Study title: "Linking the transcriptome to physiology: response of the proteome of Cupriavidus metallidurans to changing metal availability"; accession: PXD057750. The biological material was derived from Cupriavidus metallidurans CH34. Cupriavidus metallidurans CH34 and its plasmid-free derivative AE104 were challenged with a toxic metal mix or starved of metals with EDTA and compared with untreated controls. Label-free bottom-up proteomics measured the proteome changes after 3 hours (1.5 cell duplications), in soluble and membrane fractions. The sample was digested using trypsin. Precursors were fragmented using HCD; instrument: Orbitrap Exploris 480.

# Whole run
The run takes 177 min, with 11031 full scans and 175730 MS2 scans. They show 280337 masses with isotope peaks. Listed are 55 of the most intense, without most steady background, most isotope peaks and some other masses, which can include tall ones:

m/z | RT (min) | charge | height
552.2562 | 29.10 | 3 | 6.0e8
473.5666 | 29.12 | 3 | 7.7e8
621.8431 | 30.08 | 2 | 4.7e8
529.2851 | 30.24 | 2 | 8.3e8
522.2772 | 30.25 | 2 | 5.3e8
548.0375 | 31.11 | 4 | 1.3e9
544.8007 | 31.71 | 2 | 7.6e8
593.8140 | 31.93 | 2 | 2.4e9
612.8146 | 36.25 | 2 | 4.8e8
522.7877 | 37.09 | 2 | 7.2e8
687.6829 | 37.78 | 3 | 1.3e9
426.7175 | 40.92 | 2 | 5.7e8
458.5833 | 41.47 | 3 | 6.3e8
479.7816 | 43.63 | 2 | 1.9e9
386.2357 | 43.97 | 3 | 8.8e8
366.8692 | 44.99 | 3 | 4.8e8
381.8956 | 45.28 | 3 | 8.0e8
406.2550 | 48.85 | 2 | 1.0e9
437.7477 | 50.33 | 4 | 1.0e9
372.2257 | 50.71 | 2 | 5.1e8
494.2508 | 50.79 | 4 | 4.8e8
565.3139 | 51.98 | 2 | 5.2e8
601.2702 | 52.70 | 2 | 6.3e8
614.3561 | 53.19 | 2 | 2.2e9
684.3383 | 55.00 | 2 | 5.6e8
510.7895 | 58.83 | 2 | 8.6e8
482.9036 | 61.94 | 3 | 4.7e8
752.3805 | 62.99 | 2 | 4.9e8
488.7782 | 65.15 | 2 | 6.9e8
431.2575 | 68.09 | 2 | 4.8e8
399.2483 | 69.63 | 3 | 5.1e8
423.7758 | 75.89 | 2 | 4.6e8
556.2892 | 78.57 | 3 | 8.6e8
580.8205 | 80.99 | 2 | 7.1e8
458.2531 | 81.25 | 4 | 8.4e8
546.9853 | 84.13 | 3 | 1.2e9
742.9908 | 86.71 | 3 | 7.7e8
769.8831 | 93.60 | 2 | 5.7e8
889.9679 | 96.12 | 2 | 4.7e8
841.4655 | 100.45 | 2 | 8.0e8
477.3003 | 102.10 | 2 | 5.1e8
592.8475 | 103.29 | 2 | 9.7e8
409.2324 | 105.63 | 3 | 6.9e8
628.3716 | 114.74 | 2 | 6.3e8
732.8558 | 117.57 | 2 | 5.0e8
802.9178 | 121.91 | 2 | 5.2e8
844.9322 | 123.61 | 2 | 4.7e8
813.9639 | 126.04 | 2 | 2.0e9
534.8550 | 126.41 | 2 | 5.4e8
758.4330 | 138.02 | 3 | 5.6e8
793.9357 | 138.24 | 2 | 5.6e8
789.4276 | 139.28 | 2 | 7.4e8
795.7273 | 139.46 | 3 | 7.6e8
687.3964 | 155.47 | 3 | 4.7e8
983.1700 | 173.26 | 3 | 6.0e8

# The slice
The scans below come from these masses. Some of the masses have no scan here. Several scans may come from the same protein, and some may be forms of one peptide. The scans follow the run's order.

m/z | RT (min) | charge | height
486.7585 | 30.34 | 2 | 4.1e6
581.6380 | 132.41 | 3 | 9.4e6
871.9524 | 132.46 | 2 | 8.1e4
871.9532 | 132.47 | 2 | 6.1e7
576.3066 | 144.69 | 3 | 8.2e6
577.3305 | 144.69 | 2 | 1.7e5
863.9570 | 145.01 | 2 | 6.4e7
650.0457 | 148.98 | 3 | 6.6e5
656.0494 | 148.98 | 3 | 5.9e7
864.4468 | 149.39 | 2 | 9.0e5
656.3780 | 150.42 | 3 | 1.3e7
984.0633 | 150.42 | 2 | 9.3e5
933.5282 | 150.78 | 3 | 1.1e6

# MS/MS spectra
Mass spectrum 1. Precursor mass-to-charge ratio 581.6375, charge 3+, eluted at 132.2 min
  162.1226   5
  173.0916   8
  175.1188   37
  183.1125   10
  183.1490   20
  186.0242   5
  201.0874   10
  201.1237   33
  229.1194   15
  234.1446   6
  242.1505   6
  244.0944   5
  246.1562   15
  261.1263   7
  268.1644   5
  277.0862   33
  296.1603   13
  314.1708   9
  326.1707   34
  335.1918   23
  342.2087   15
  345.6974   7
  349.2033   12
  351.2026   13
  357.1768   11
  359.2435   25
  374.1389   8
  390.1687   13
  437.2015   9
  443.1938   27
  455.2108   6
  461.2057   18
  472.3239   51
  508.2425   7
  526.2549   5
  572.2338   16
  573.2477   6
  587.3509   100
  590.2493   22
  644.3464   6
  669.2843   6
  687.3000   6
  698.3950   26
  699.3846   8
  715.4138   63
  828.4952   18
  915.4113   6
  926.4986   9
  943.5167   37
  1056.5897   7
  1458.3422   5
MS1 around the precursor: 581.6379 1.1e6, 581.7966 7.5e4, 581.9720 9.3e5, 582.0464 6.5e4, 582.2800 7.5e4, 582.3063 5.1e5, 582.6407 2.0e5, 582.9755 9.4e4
Peak assignments: y1 +R = 175.1188 | y2 +A = 246.1562 | y3 +L = 359.2435 | y4 +L = 472.3239 | y5 +D = 587.3509 | y6 +Q = 715.4138 | y7 +I = 828.4952 | y8 +D = 943.5167 | b2 +EA = 201.0874 | b3 +L = 314.1708 | b4 +M(ox) = 461.2057 | b5 +E = 590.2493 | b6 +P = 687.3000 | b8 +ID = 915.4113 | y6-H2O++ = 349.2033 | y8-NH3 = 926.4986 | b3-H2O = 296.1603 | b4-H2O = 443.1938 | b5-H2O = 572.2338 | b6-H2O = 669.2843 | a2 = 173.0916 | int. ID-CO = 201.1237 | int. ID = 229.1194 | int. IQ = 242.1505 | int. QD = 244.0944 | int. LM(ox) = 261.1263 | int. M(ox)E = 277.0862 | int. PID = 326.1707 | int. DIQ = 357.1768 | int. M(ox)EP = 374.1389 | int. LM(ox)E = 390.1687 | int. EPID = 455.2108
Candidate sequences:
#1 EALM(ox)EPIDIQDLLAR (very strong, 99%)
Source protein: Fumarate hydratase class I (fumA, Q1LL24)

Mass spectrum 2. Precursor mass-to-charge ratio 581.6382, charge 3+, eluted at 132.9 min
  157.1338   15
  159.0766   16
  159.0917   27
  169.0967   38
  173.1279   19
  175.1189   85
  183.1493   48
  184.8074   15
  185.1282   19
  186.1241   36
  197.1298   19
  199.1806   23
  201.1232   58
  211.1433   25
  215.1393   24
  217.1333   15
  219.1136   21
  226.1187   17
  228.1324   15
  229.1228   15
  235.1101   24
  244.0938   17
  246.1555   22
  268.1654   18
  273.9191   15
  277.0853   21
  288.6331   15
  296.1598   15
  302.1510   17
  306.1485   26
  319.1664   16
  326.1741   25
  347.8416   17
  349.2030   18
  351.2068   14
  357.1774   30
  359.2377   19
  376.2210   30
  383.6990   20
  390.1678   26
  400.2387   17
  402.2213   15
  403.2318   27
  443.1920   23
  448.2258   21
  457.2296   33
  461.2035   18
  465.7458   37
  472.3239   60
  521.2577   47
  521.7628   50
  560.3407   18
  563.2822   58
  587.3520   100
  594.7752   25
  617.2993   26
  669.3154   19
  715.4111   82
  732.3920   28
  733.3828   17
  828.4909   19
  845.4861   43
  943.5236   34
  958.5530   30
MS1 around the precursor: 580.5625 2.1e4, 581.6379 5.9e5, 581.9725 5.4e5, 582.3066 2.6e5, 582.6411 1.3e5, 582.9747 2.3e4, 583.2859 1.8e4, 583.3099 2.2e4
Same precursor as scan 1. Recurring here: scan 1's y1, y2, y3, y4, y5, y6, y7 and y8.
Peak assignments: y1 +R = 175.1189 | y2 +A = 246.1555 | y3 +L = 359.2377 | y4 +L = 472.3239 | y5 +D = 587.3520 | y6 +Q = 715.4111 | y7 +I = 828.4909 | y8 +D = 943.5236 | b4 = 461.2035 | y6-H2O++ = 349.2030 | b3-H2O = 296.1598 | b4-H2O = 443.1920 | int. DIQ = 357.1774 | int. LM(ox)E = 390.1678
Candidate sequences:
#1 EALM(ox)EPIDIQDLLAR (very strong, 99%)
Source protein: Fumarate hydratase class I (fumA, Q1LL24)

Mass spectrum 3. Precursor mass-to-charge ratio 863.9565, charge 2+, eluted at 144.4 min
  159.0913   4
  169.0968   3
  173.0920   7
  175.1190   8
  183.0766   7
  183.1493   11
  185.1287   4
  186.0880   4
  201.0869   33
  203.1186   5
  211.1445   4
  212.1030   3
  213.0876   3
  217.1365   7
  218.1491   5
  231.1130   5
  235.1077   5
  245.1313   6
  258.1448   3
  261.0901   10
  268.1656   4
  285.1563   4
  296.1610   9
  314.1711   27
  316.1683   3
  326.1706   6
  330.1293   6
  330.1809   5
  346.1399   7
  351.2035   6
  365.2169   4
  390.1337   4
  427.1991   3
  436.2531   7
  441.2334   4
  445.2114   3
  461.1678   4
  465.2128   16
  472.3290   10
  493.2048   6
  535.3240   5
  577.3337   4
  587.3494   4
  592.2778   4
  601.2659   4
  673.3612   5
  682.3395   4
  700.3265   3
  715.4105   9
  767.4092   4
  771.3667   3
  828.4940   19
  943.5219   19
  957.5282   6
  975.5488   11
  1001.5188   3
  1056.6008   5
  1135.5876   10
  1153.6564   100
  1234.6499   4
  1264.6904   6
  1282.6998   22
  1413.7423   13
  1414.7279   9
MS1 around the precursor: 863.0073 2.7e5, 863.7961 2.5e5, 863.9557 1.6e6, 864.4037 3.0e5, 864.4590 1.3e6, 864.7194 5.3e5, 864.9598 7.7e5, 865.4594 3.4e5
Relative to scan 1, the neutral mass is about 15.99 Da lighter. Recurring here: that scan's b2, b3, y1, y4, y5, y6, y7 and y8. Moved by the same mass: that scan's b4 to 445.2114.
Peak assignments: y1 +R = 175.1190 | y4 +LLA = 472.3290 | y5 +D = 587.3494 | y6 +Q = 715.4105 | y7 +I = 828.4940 | y8 +D = 943.5219 | y9 +I = 1056.6008 | y10 +P = 1153.6564 | y10++ = 577.3337 | y11 +E = 1282.6998 | y12 +M = 1413.7423 | b2 +EA = 201.0869 | b3 +L = 314.1711 | b4 +M = 445.2114 | y11-H2O = 1264.6904 | b2-H2O = 183.0766 | b3-H2O = 296.1610 | b4-H2O = 427.1991 | a2 = 173.0920 | int. PI-CO = 183.1493 | int. AL = 185.1287 | int. PI = 211.1445 | int. LM-CO = 217.1365 | int. LM = 245.1313 | int. ME = 261.0901 | int. ALM = 316.1683 | int. PID = 326.1706 | int. PIDIQD = 682.3395
Candidate sequences:
#1 EALMEPIDIQDLLAR (very strong, 99%)
Source protein: Fumarate hydratase class I (fumA, Q1LL24)

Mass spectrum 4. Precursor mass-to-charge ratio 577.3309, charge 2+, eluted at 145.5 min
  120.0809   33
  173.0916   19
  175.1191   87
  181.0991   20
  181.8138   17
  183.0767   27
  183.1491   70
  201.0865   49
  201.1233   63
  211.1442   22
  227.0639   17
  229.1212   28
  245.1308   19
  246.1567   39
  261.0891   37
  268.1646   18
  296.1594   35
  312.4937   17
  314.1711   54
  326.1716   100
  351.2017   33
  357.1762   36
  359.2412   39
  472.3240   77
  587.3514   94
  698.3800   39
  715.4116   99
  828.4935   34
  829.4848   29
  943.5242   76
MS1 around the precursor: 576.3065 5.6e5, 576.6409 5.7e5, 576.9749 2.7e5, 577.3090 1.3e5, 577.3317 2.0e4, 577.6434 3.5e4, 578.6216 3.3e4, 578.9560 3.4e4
Relative to scan 3, this peptide measures about 573.25 Da lighter. Shared peaks include scan 3's y1, y4, y5, y6, y7 and y8.
Peak assignments: y1 +R = 175.1191 | y2 +A = 246.1567 | y3 +L = 359.2412 | y4 +L = 472.3240 | y5 +D = 587.3514 | y6 +Q = 715.4116 | y7 +I = 828.4935 | y8 +D = 943.5242 | b2 +PI = 211.1442 | b3 +D = 326.1716 | y6-NH3 = 698.3800 | a2 = 183.1491 | int. DIQ = 357.1762
Candidate sequences:
#1 PIDIQDLLAR (very strong, 99%)
Source protein: Fumarate hydratase class I (fumA, Q1LL24)

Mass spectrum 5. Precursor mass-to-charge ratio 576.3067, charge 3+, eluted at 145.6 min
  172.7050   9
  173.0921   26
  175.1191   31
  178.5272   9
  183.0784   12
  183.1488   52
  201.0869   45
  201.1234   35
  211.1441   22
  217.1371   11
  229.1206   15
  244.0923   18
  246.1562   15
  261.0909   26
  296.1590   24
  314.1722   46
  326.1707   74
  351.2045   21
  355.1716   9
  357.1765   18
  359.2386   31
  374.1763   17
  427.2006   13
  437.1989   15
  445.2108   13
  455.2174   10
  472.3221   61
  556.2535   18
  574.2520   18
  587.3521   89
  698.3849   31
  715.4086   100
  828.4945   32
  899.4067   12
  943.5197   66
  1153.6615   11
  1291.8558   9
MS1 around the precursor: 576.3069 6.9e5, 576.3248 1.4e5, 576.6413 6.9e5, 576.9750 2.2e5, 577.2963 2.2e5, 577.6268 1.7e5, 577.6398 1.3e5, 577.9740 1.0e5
Same neutral mass as scan 3, in a different charge state. The peaks in common include scan 3's b4, y1, y4, y5, y6, y7, y8 and y10.
Peak assignments: y1 +R = 175.1191 | y2 +A = 246.1562 | y3 +L = 359.2386 | y4 +L = 472.3221 | y5 +D = 587.3521 | y6 +Q = 715.4086 | y7 +I = 828.4945 | y8 +D = 943.5197 | y10 +PI = 1153.6615 | b2 +EA = 201.0869 | b3 +L = 314.1722 | b4 +M = 445.2108 | b5 +E = 574.2520 | b8 +PID = 899.4067 | y6-NH3 = 698.3849 | b2-H2O = 183.0784 | b3-H2O = 296.1590 | b4-H2O = 427.2006 | a2 = 173.0921 | int. PI-CO = 183.1488 | int. PI = 211.1441 | int. QD = 244.0923 | int. ME = 261.0909 | int. PID = 326.1707 | int. DIQ = 357.1765 | int. LME = 374.1763
Candidate sequences:
#1 EALMEPIDIQDLLAR (very strong, 99%)
Source protein: Fumarate hydratase class I (fumA, Q1LL24)

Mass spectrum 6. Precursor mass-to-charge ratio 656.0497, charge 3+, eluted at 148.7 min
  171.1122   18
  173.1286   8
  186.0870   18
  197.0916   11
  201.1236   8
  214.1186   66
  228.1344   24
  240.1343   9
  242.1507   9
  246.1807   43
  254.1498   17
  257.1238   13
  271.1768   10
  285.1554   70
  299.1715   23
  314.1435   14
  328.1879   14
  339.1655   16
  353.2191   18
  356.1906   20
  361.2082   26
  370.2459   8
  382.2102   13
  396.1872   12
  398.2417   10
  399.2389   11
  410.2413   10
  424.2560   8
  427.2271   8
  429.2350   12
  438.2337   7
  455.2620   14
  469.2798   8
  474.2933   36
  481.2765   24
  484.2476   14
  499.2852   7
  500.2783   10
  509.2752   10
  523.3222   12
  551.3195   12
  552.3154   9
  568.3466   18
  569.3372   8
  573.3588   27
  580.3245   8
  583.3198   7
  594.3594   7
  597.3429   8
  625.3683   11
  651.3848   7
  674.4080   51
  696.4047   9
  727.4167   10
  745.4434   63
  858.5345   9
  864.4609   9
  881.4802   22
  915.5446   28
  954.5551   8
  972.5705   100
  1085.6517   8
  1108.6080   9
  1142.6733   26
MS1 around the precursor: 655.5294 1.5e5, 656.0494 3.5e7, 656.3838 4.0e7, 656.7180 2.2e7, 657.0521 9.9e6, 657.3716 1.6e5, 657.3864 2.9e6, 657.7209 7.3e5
Peak assignments: y2 +VK = 246.1807 | y3 +D = 361.2082 | y4 +L = 474.2933 | y5 +V = 573.3588 | y6 +T = 674.4080 | y7 +A = 745.4434 | y8 +L = 858.5345 | y9 +G = 915.5446 | y10 +G = 972.5705 | y11 +L = 1085.6517 | y12 +G = 1142.6733 | b2 +VN = 214.1186 | b3 +A = 285.1554 | b4 +L = 398.2417 | b5 +G = 455.2620 | b6 +I = 568.3466 | b7 +G = 625.3683 | b8 +A = 696.4047 | b10 +QG = 881.4802 | b13 +LGG = 1108.6080 | y10-H2O = 954.5551 | b2-NH3 = 197.0916 | b5-NH3 = 438.2337 | b6-NH3 = 551.3195 | b10-NH3 = 864.4609 | a4 = 370.2459 | int. LG = 171.1122 | int. TV-CO = 173.1286 | int. NA = 186.0870 | int. TV = 201.1236 | int. ALG = 242.1507 | int. GAQ = 257.1238 | int. NAL = 299.1715 | int. GAQG = 314.1435 | int. VLD = 328.1879 | int. NALG = 356.1906 | int. TVLD = 429.2350
Candidate sequences:
#1 VNALGIGAQGLGGLATVLDVK (very strong, 99%)
Source protein: Fumarate hydratase class I (fumA, Q1LL24)
Likely co-fragmented peptide: VGAPGVLPFGVAMVAPVIM(ox)K, charge 3, m/z 657.04; its peaks: b3 = 228.1344 | b5 = 382.2102 | b6 = 481.2765 | b7 = 594.3594

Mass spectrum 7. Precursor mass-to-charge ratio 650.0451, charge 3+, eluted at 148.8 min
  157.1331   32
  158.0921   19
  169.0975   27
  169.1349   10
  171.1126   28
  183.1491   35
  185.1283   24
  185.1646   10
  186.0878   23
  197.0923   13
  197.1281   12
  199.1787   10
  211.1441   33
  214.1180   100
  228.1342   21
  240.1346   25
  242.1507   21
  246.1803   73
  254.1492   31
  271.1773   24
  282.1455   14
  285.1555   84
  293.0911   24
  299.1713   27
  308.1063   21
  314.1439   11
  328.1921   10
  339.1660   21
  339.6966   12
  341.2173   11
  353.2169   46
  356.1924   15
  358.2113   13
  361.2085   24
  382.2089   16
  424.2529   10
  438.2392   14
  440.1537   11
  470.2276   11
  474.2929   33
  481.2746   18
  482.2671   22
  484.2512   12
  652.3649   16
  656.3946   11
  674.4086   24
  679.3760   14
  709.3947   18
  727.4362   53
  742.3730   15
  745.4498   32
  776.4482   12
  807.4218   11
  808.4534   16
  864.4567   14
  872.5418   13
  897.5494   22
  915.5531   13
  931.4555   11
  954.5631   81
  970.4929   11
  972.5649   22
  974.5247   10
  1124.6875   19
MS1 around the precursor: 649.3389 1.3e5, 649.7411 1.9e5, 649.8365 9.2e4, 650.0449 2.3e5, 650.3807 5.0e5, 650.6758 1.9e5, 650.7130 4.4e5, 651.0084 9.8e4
Peak assignments: none made
Candidate sequences: no confident match

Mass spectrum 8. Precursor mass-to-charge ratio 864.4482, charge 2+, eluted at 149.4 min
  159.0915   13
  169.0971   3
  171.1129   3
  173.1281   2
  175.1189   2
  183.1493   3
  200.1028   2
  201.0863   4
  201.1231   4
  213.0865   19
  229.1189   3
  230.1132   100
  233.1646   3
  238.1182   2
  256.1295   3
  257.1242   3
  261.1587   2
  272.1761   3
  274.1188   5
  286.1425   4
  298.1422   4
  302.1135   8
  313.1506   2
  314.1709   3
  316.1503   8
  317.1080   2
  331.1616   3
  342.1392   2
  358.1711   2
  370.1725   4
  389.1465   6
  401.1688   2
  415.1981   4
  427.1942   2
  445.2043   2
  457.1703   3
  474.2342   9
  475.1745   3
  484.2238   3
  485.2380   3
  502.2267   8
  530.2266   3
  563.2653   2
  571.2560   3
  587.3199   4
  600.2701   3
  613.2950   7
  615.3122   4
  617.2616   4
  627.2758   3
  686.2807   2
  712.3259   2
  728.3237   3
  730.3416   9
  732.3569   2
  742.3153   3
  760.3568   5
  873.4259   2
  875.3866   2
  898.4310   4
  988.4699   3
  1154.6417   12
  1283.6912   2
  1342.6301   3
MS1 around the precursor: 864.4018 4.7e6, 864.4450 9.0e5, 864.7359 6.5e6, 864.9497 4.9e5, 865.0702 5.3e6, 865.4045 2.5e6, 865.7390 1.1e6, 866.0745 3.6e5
Peak assignments: y1 +R = 175.1189 | y10 = 1154.6417 | y11 +E = 1283.6912 | b2 +EA = 201.0863 | b3 +L = 314.1709
Candidate sequences:
#1 EALMEPIDIQ(deam)DLLAR (weak, 40%)
Source protein: Fumarate hydratase class I (fumA, Q1LL24), if the peptide is right

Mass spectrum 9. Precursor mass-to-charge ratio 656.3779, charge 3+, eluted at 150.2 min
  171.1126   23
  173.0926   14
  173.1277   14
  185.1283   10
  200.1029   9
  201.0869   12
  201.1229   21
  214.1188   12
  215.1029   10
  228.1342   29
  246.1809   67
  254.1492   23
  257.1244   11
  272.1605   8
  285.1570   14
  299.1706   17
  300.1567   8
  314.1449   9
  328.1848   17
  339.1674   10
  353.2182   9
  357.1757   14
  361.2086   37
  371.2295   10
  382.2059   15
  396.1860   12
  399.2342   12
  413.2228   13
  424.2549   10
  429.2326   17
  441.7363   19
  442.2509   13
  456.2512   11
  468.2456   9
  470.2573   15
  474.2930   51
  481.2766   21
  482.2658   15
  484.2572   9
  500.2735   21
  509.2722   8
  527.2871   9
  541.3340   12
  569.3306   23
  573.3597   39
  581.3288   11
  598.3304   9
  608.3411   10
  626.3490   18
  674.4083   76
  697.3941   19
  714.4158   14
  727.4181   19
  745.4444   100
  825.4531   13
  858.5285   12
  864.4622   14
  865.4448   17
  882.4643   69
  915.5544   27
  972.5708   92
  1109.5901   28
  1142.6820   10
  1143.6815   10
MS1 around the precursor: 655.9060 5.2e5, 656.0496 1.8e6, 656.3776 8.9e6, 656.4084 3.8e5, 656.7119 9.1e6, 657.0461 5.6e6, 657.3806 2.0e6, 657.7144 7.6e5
Compared with scan 6, this peptide measures about 0.98 Da heavier. Shared peaks include scan 6's y4, y5, y6, y7, y8, y9, y10 and y12. Shifted by that mass: scan 6's b2 to 215.1029, b5 to 456.2512, b6 to 569.3306, b7 to 626.3490, b8 to 697.3941.
Peak assignments: y2 +VK = 246.1809 | y3 +D = 361.2086 | y4 +L = 474.2930 | y5 +V = 573.3597 | y6 +T = 674.4083 | y7 +A = 745.4444 | y8 +L = 858.5285 | y9 +G = 915.5544 | y10 +G = 972.5708 | y12 +GL = 1142.6820 | b2 +VN(deam) = 215.1029 | b5 +ALG = 456.2512 | b6 +I = 569.3306 | b7 +G = 626.3490 | b8 +A = 697.3941 | b9 +Q = 825.4531 | b10 +G = 882.4643 | b13 +LGG = 1109.5901 | b7-H2O = 608.3411 | b10-H2O = 864.4622 | b10-NH3 = 865.4448 | a6 = 541.3340 | int. LG = 171.1126 | int. AT = 173.0926 | int. TV-CO = 173.1277 | int. AL = 185.1283 | int. AQ = 200.1029 | int. TV = 201.1229 | int. GIG = 228.1342 | int. ATV-H2O = 254.1492 | int. GAQ = 257.1244 | int. ATV = 272.1605 | int. GLGG = 285.1570 | int. QGL = 299.1706 | int. N(deam)AL = 300.1567 | int. GAQG = 314.1449 | int. VLD = 328.1848 | int. N(deam)ALG = 357.1757 | int. TVLD = 429.2326 | y12 isotope = 1143.6815
Candidate sequences:
#1 VN(deam)ALGIGAQGLGGLATVLDVK (strong, 85%)
Source protein: Fumarate hydratase class I (fumA, Q1LL24)

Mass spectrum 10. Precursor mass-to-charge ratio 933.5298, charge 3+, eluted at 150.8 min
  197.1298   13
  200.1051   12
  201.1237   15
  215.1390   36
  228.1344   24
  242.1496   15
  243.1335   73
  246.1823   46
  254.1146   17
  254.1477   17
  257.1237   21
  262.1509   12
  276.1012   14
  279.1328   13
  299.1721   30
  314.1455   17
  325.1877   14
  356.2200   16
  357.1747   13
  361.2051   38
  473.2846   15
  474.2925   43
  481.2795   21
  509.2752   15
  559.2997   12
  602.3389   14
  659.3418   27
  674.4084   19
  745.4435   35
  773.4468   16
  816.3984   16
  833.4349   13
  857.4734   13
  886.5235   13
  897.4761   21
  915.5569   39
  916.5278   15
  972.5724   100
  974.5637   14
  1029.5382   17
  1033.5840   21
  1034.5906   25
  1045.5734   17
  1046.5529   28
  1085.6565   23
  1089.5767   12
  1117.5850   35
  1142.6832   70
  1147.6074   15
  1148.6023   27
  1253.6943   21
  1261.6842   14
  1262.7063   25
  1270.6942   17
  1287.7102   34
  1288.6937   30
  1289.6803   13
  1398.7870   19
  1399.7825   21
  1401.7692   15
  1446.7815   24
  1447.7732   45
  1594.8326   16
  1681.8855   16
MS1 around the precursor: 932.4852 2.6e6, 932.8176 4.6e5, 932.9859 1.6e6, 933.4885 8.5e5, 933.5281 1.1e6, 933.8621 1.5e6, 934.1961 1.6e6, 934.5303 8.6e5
Relative to scan 6, the neutral mass is about 832.44 Da heavier. Recurring here: that scan's y3, y4, y6, y7, y9, y10, y11 and y12. Moved by the same mass: scan 6's b2 to 1046.5529 (b8 here), b3 to 1117.5850 (b9 here), b5 to 1287.7102 (b11 here).
Peak assignments: y2 +VK = 246.1823 | y3 +D = 361.2051 | y4 +L = 474.2925 | y6 +TV = 674.4084 | y7 +A = 745.4435 | y9 +GL = 915.5569 | y10 +G = 972.5724 | y11 +L = 1085.6565 | y12 +G = 1142.6832 | y15 +GAQ = 1398.7870 | b2 +IE = 243.1335 | b3 +L = 356.2200 | b6 +YEK(cam) = 833.4349 | b8 +VN = 1046.5529 | b9 +A = 1117.5850 | b9++ = 559.2997 | b11 +LG = 1287.7102 | b16++ = 857.4734 | y13-NH3 = 1253.6943 | y21-H2O++ = 974.5637 | b6-NH3 = 816.3984 | b8-NH3 = 1029.5382 | a2 = 215.1390 | precursor++ = 1399.7825 | int. AQ = 200.1051 | int. TV = 201.1237 | int. GIG = 228.1344 | int. ALG = 242.1496 | int. GAQ = 257.1237 | int. NAL = 299.1721 | int. GAQG = 314.1455
Candidate sequences:
#1 IELYEK(cam)VNALGIGAQGLGGLATVLDVK (moderate, 70%)
Source protein: Fumarate hydratase class I (fumA, Q1LL24), if the peptide is right

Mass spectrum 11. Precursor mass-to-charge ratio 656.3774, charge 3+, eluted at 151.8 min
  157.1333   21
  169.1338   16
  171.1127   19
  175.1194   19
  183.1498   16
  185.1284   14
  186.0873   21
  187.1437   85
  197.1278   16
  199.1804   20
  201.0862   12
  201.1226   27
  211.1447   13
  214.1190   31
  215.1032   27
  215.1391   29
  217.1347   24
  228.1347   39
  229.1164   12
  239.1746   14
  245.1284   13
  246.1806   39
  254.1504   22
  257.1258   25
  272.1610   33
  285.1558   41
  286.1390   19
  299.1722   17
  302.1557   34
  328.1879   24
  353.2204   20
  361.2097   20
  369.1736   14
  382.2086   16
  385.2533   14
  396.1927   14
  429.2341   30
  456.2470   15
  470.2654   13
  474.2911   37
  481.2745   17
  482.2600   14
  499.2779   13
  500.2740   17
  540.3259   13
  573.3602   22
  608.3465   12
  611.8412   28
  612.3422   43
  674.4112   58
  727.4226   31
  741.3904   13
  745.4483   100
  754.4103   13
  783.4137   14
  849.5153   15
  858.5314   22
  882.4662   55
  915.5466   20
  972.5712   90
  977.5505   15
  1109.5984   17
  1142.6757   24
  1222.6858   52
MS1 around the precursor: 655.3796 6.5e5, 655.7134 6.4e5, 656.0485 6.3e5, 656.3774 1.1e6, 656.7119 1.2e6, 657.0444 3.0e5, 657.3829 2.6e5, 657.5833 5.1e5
The same precursor as scan 9, but 2 min later. The peaks in common include that scan's y4, y5, y6, y7, y8, y9, y10 and y12.
Peak assignments: y2 +VK = 246.1806 | y3 +D = 361.2097 | y4 +L = 474.2911 | y5 +V = 573.3602 | y6 +T = 674.4112 | y7 +A = 745.4483 | y8 +L = 858.5314 | y9 +G = 915.5466 | y10 +G = 972.5712 | y12 +GL = 1142.6757 | b2 +VN(deam) = 215.1032 | b3 +A = 286.1390 | b5 +LG = 456.2470 | b10 = 882.4662 | b13 +LGG = 1109.5984 | b14 +L = 1222.6858 | y7-H2O = 727.4226 | b7-H2O = 608.3465 | b11-H2O = 977.5505 | int. AL-CO = 157.1333 | int. LG = 171.1127 | int. AL = 185.1284 | int. QG = 186.0873 | int. TV = 201.1226 | int. GIG = 228.1347 | int. LD = 229.1164 | int. ATV-H2O = 254.1504 | int. GAQ = 257.1258 | int. ATV = 272.1610 | int. GLGG = 285.1558 | int. QGL = 299.1722 | int. VLD = 328.1879 | int. TVLD = 429.2341
Candidate sequences:
#1 VN(deam)ALGIGAQGLGGLATVLDVK (strong, 90%)
#2 VNALGIGAQ(deam)GLGGLATVLDVK (very weak, 5%)
The site of the modification is ambiguous.
Source protein: Fumarate hydratase class I (fumA, Q1LL24)

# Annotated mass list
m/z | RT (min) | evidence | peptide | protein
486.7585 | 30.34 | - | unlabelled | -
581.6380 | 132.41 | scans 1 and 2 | EALM(ox)EPIDIQDLLAR | fumA
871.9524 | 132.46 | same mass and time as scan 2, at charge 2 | EALM(ox)EPIDIQDLLAR | fumA
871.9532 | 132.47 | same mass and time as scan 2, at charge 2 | EALM(ox)EPIDIQDLLAR | fumA
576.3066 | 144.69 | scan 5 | EALMEPIDIQDLLAR | fumA
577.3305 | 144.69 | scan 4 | PIDIQDLLAR | fumA
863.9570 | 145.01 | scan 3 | EALMEPIDIQDLLAR | fumA
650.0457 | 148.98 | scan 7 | unlabelled | -
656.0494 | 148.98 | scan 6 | VNALGIGAQGLGGLATVLDVK | fumA
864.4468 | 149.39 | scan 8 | EALMEPIDIQ(deam)DLLAR (only a guess) | fumA, if the peptide is right
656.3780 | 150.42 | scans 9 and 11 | VN(deam)ALGIGAQGLGGLATVLDVK (site uncertain) | fumA
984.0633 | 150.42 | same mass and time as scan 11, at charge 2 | VN(deam)ALGIGAQGLGGLATVLDVK (site uncertain) | fumA
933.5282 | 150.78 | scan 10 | IELYEK(cam)VNALGIGAQGLGGLATVLDVK (uncertain) | fumA, if the peptide is right

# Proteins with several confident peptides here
- Scans 1, 2, 3, 4, 5, 6, 9 and 11: 3 peptides of Fumarate hydratase class I (fumA, Q1LL24). These scans cover residues 221-235 and 252-272 of its 521 residues. Scans 8 and 10 may belong here too.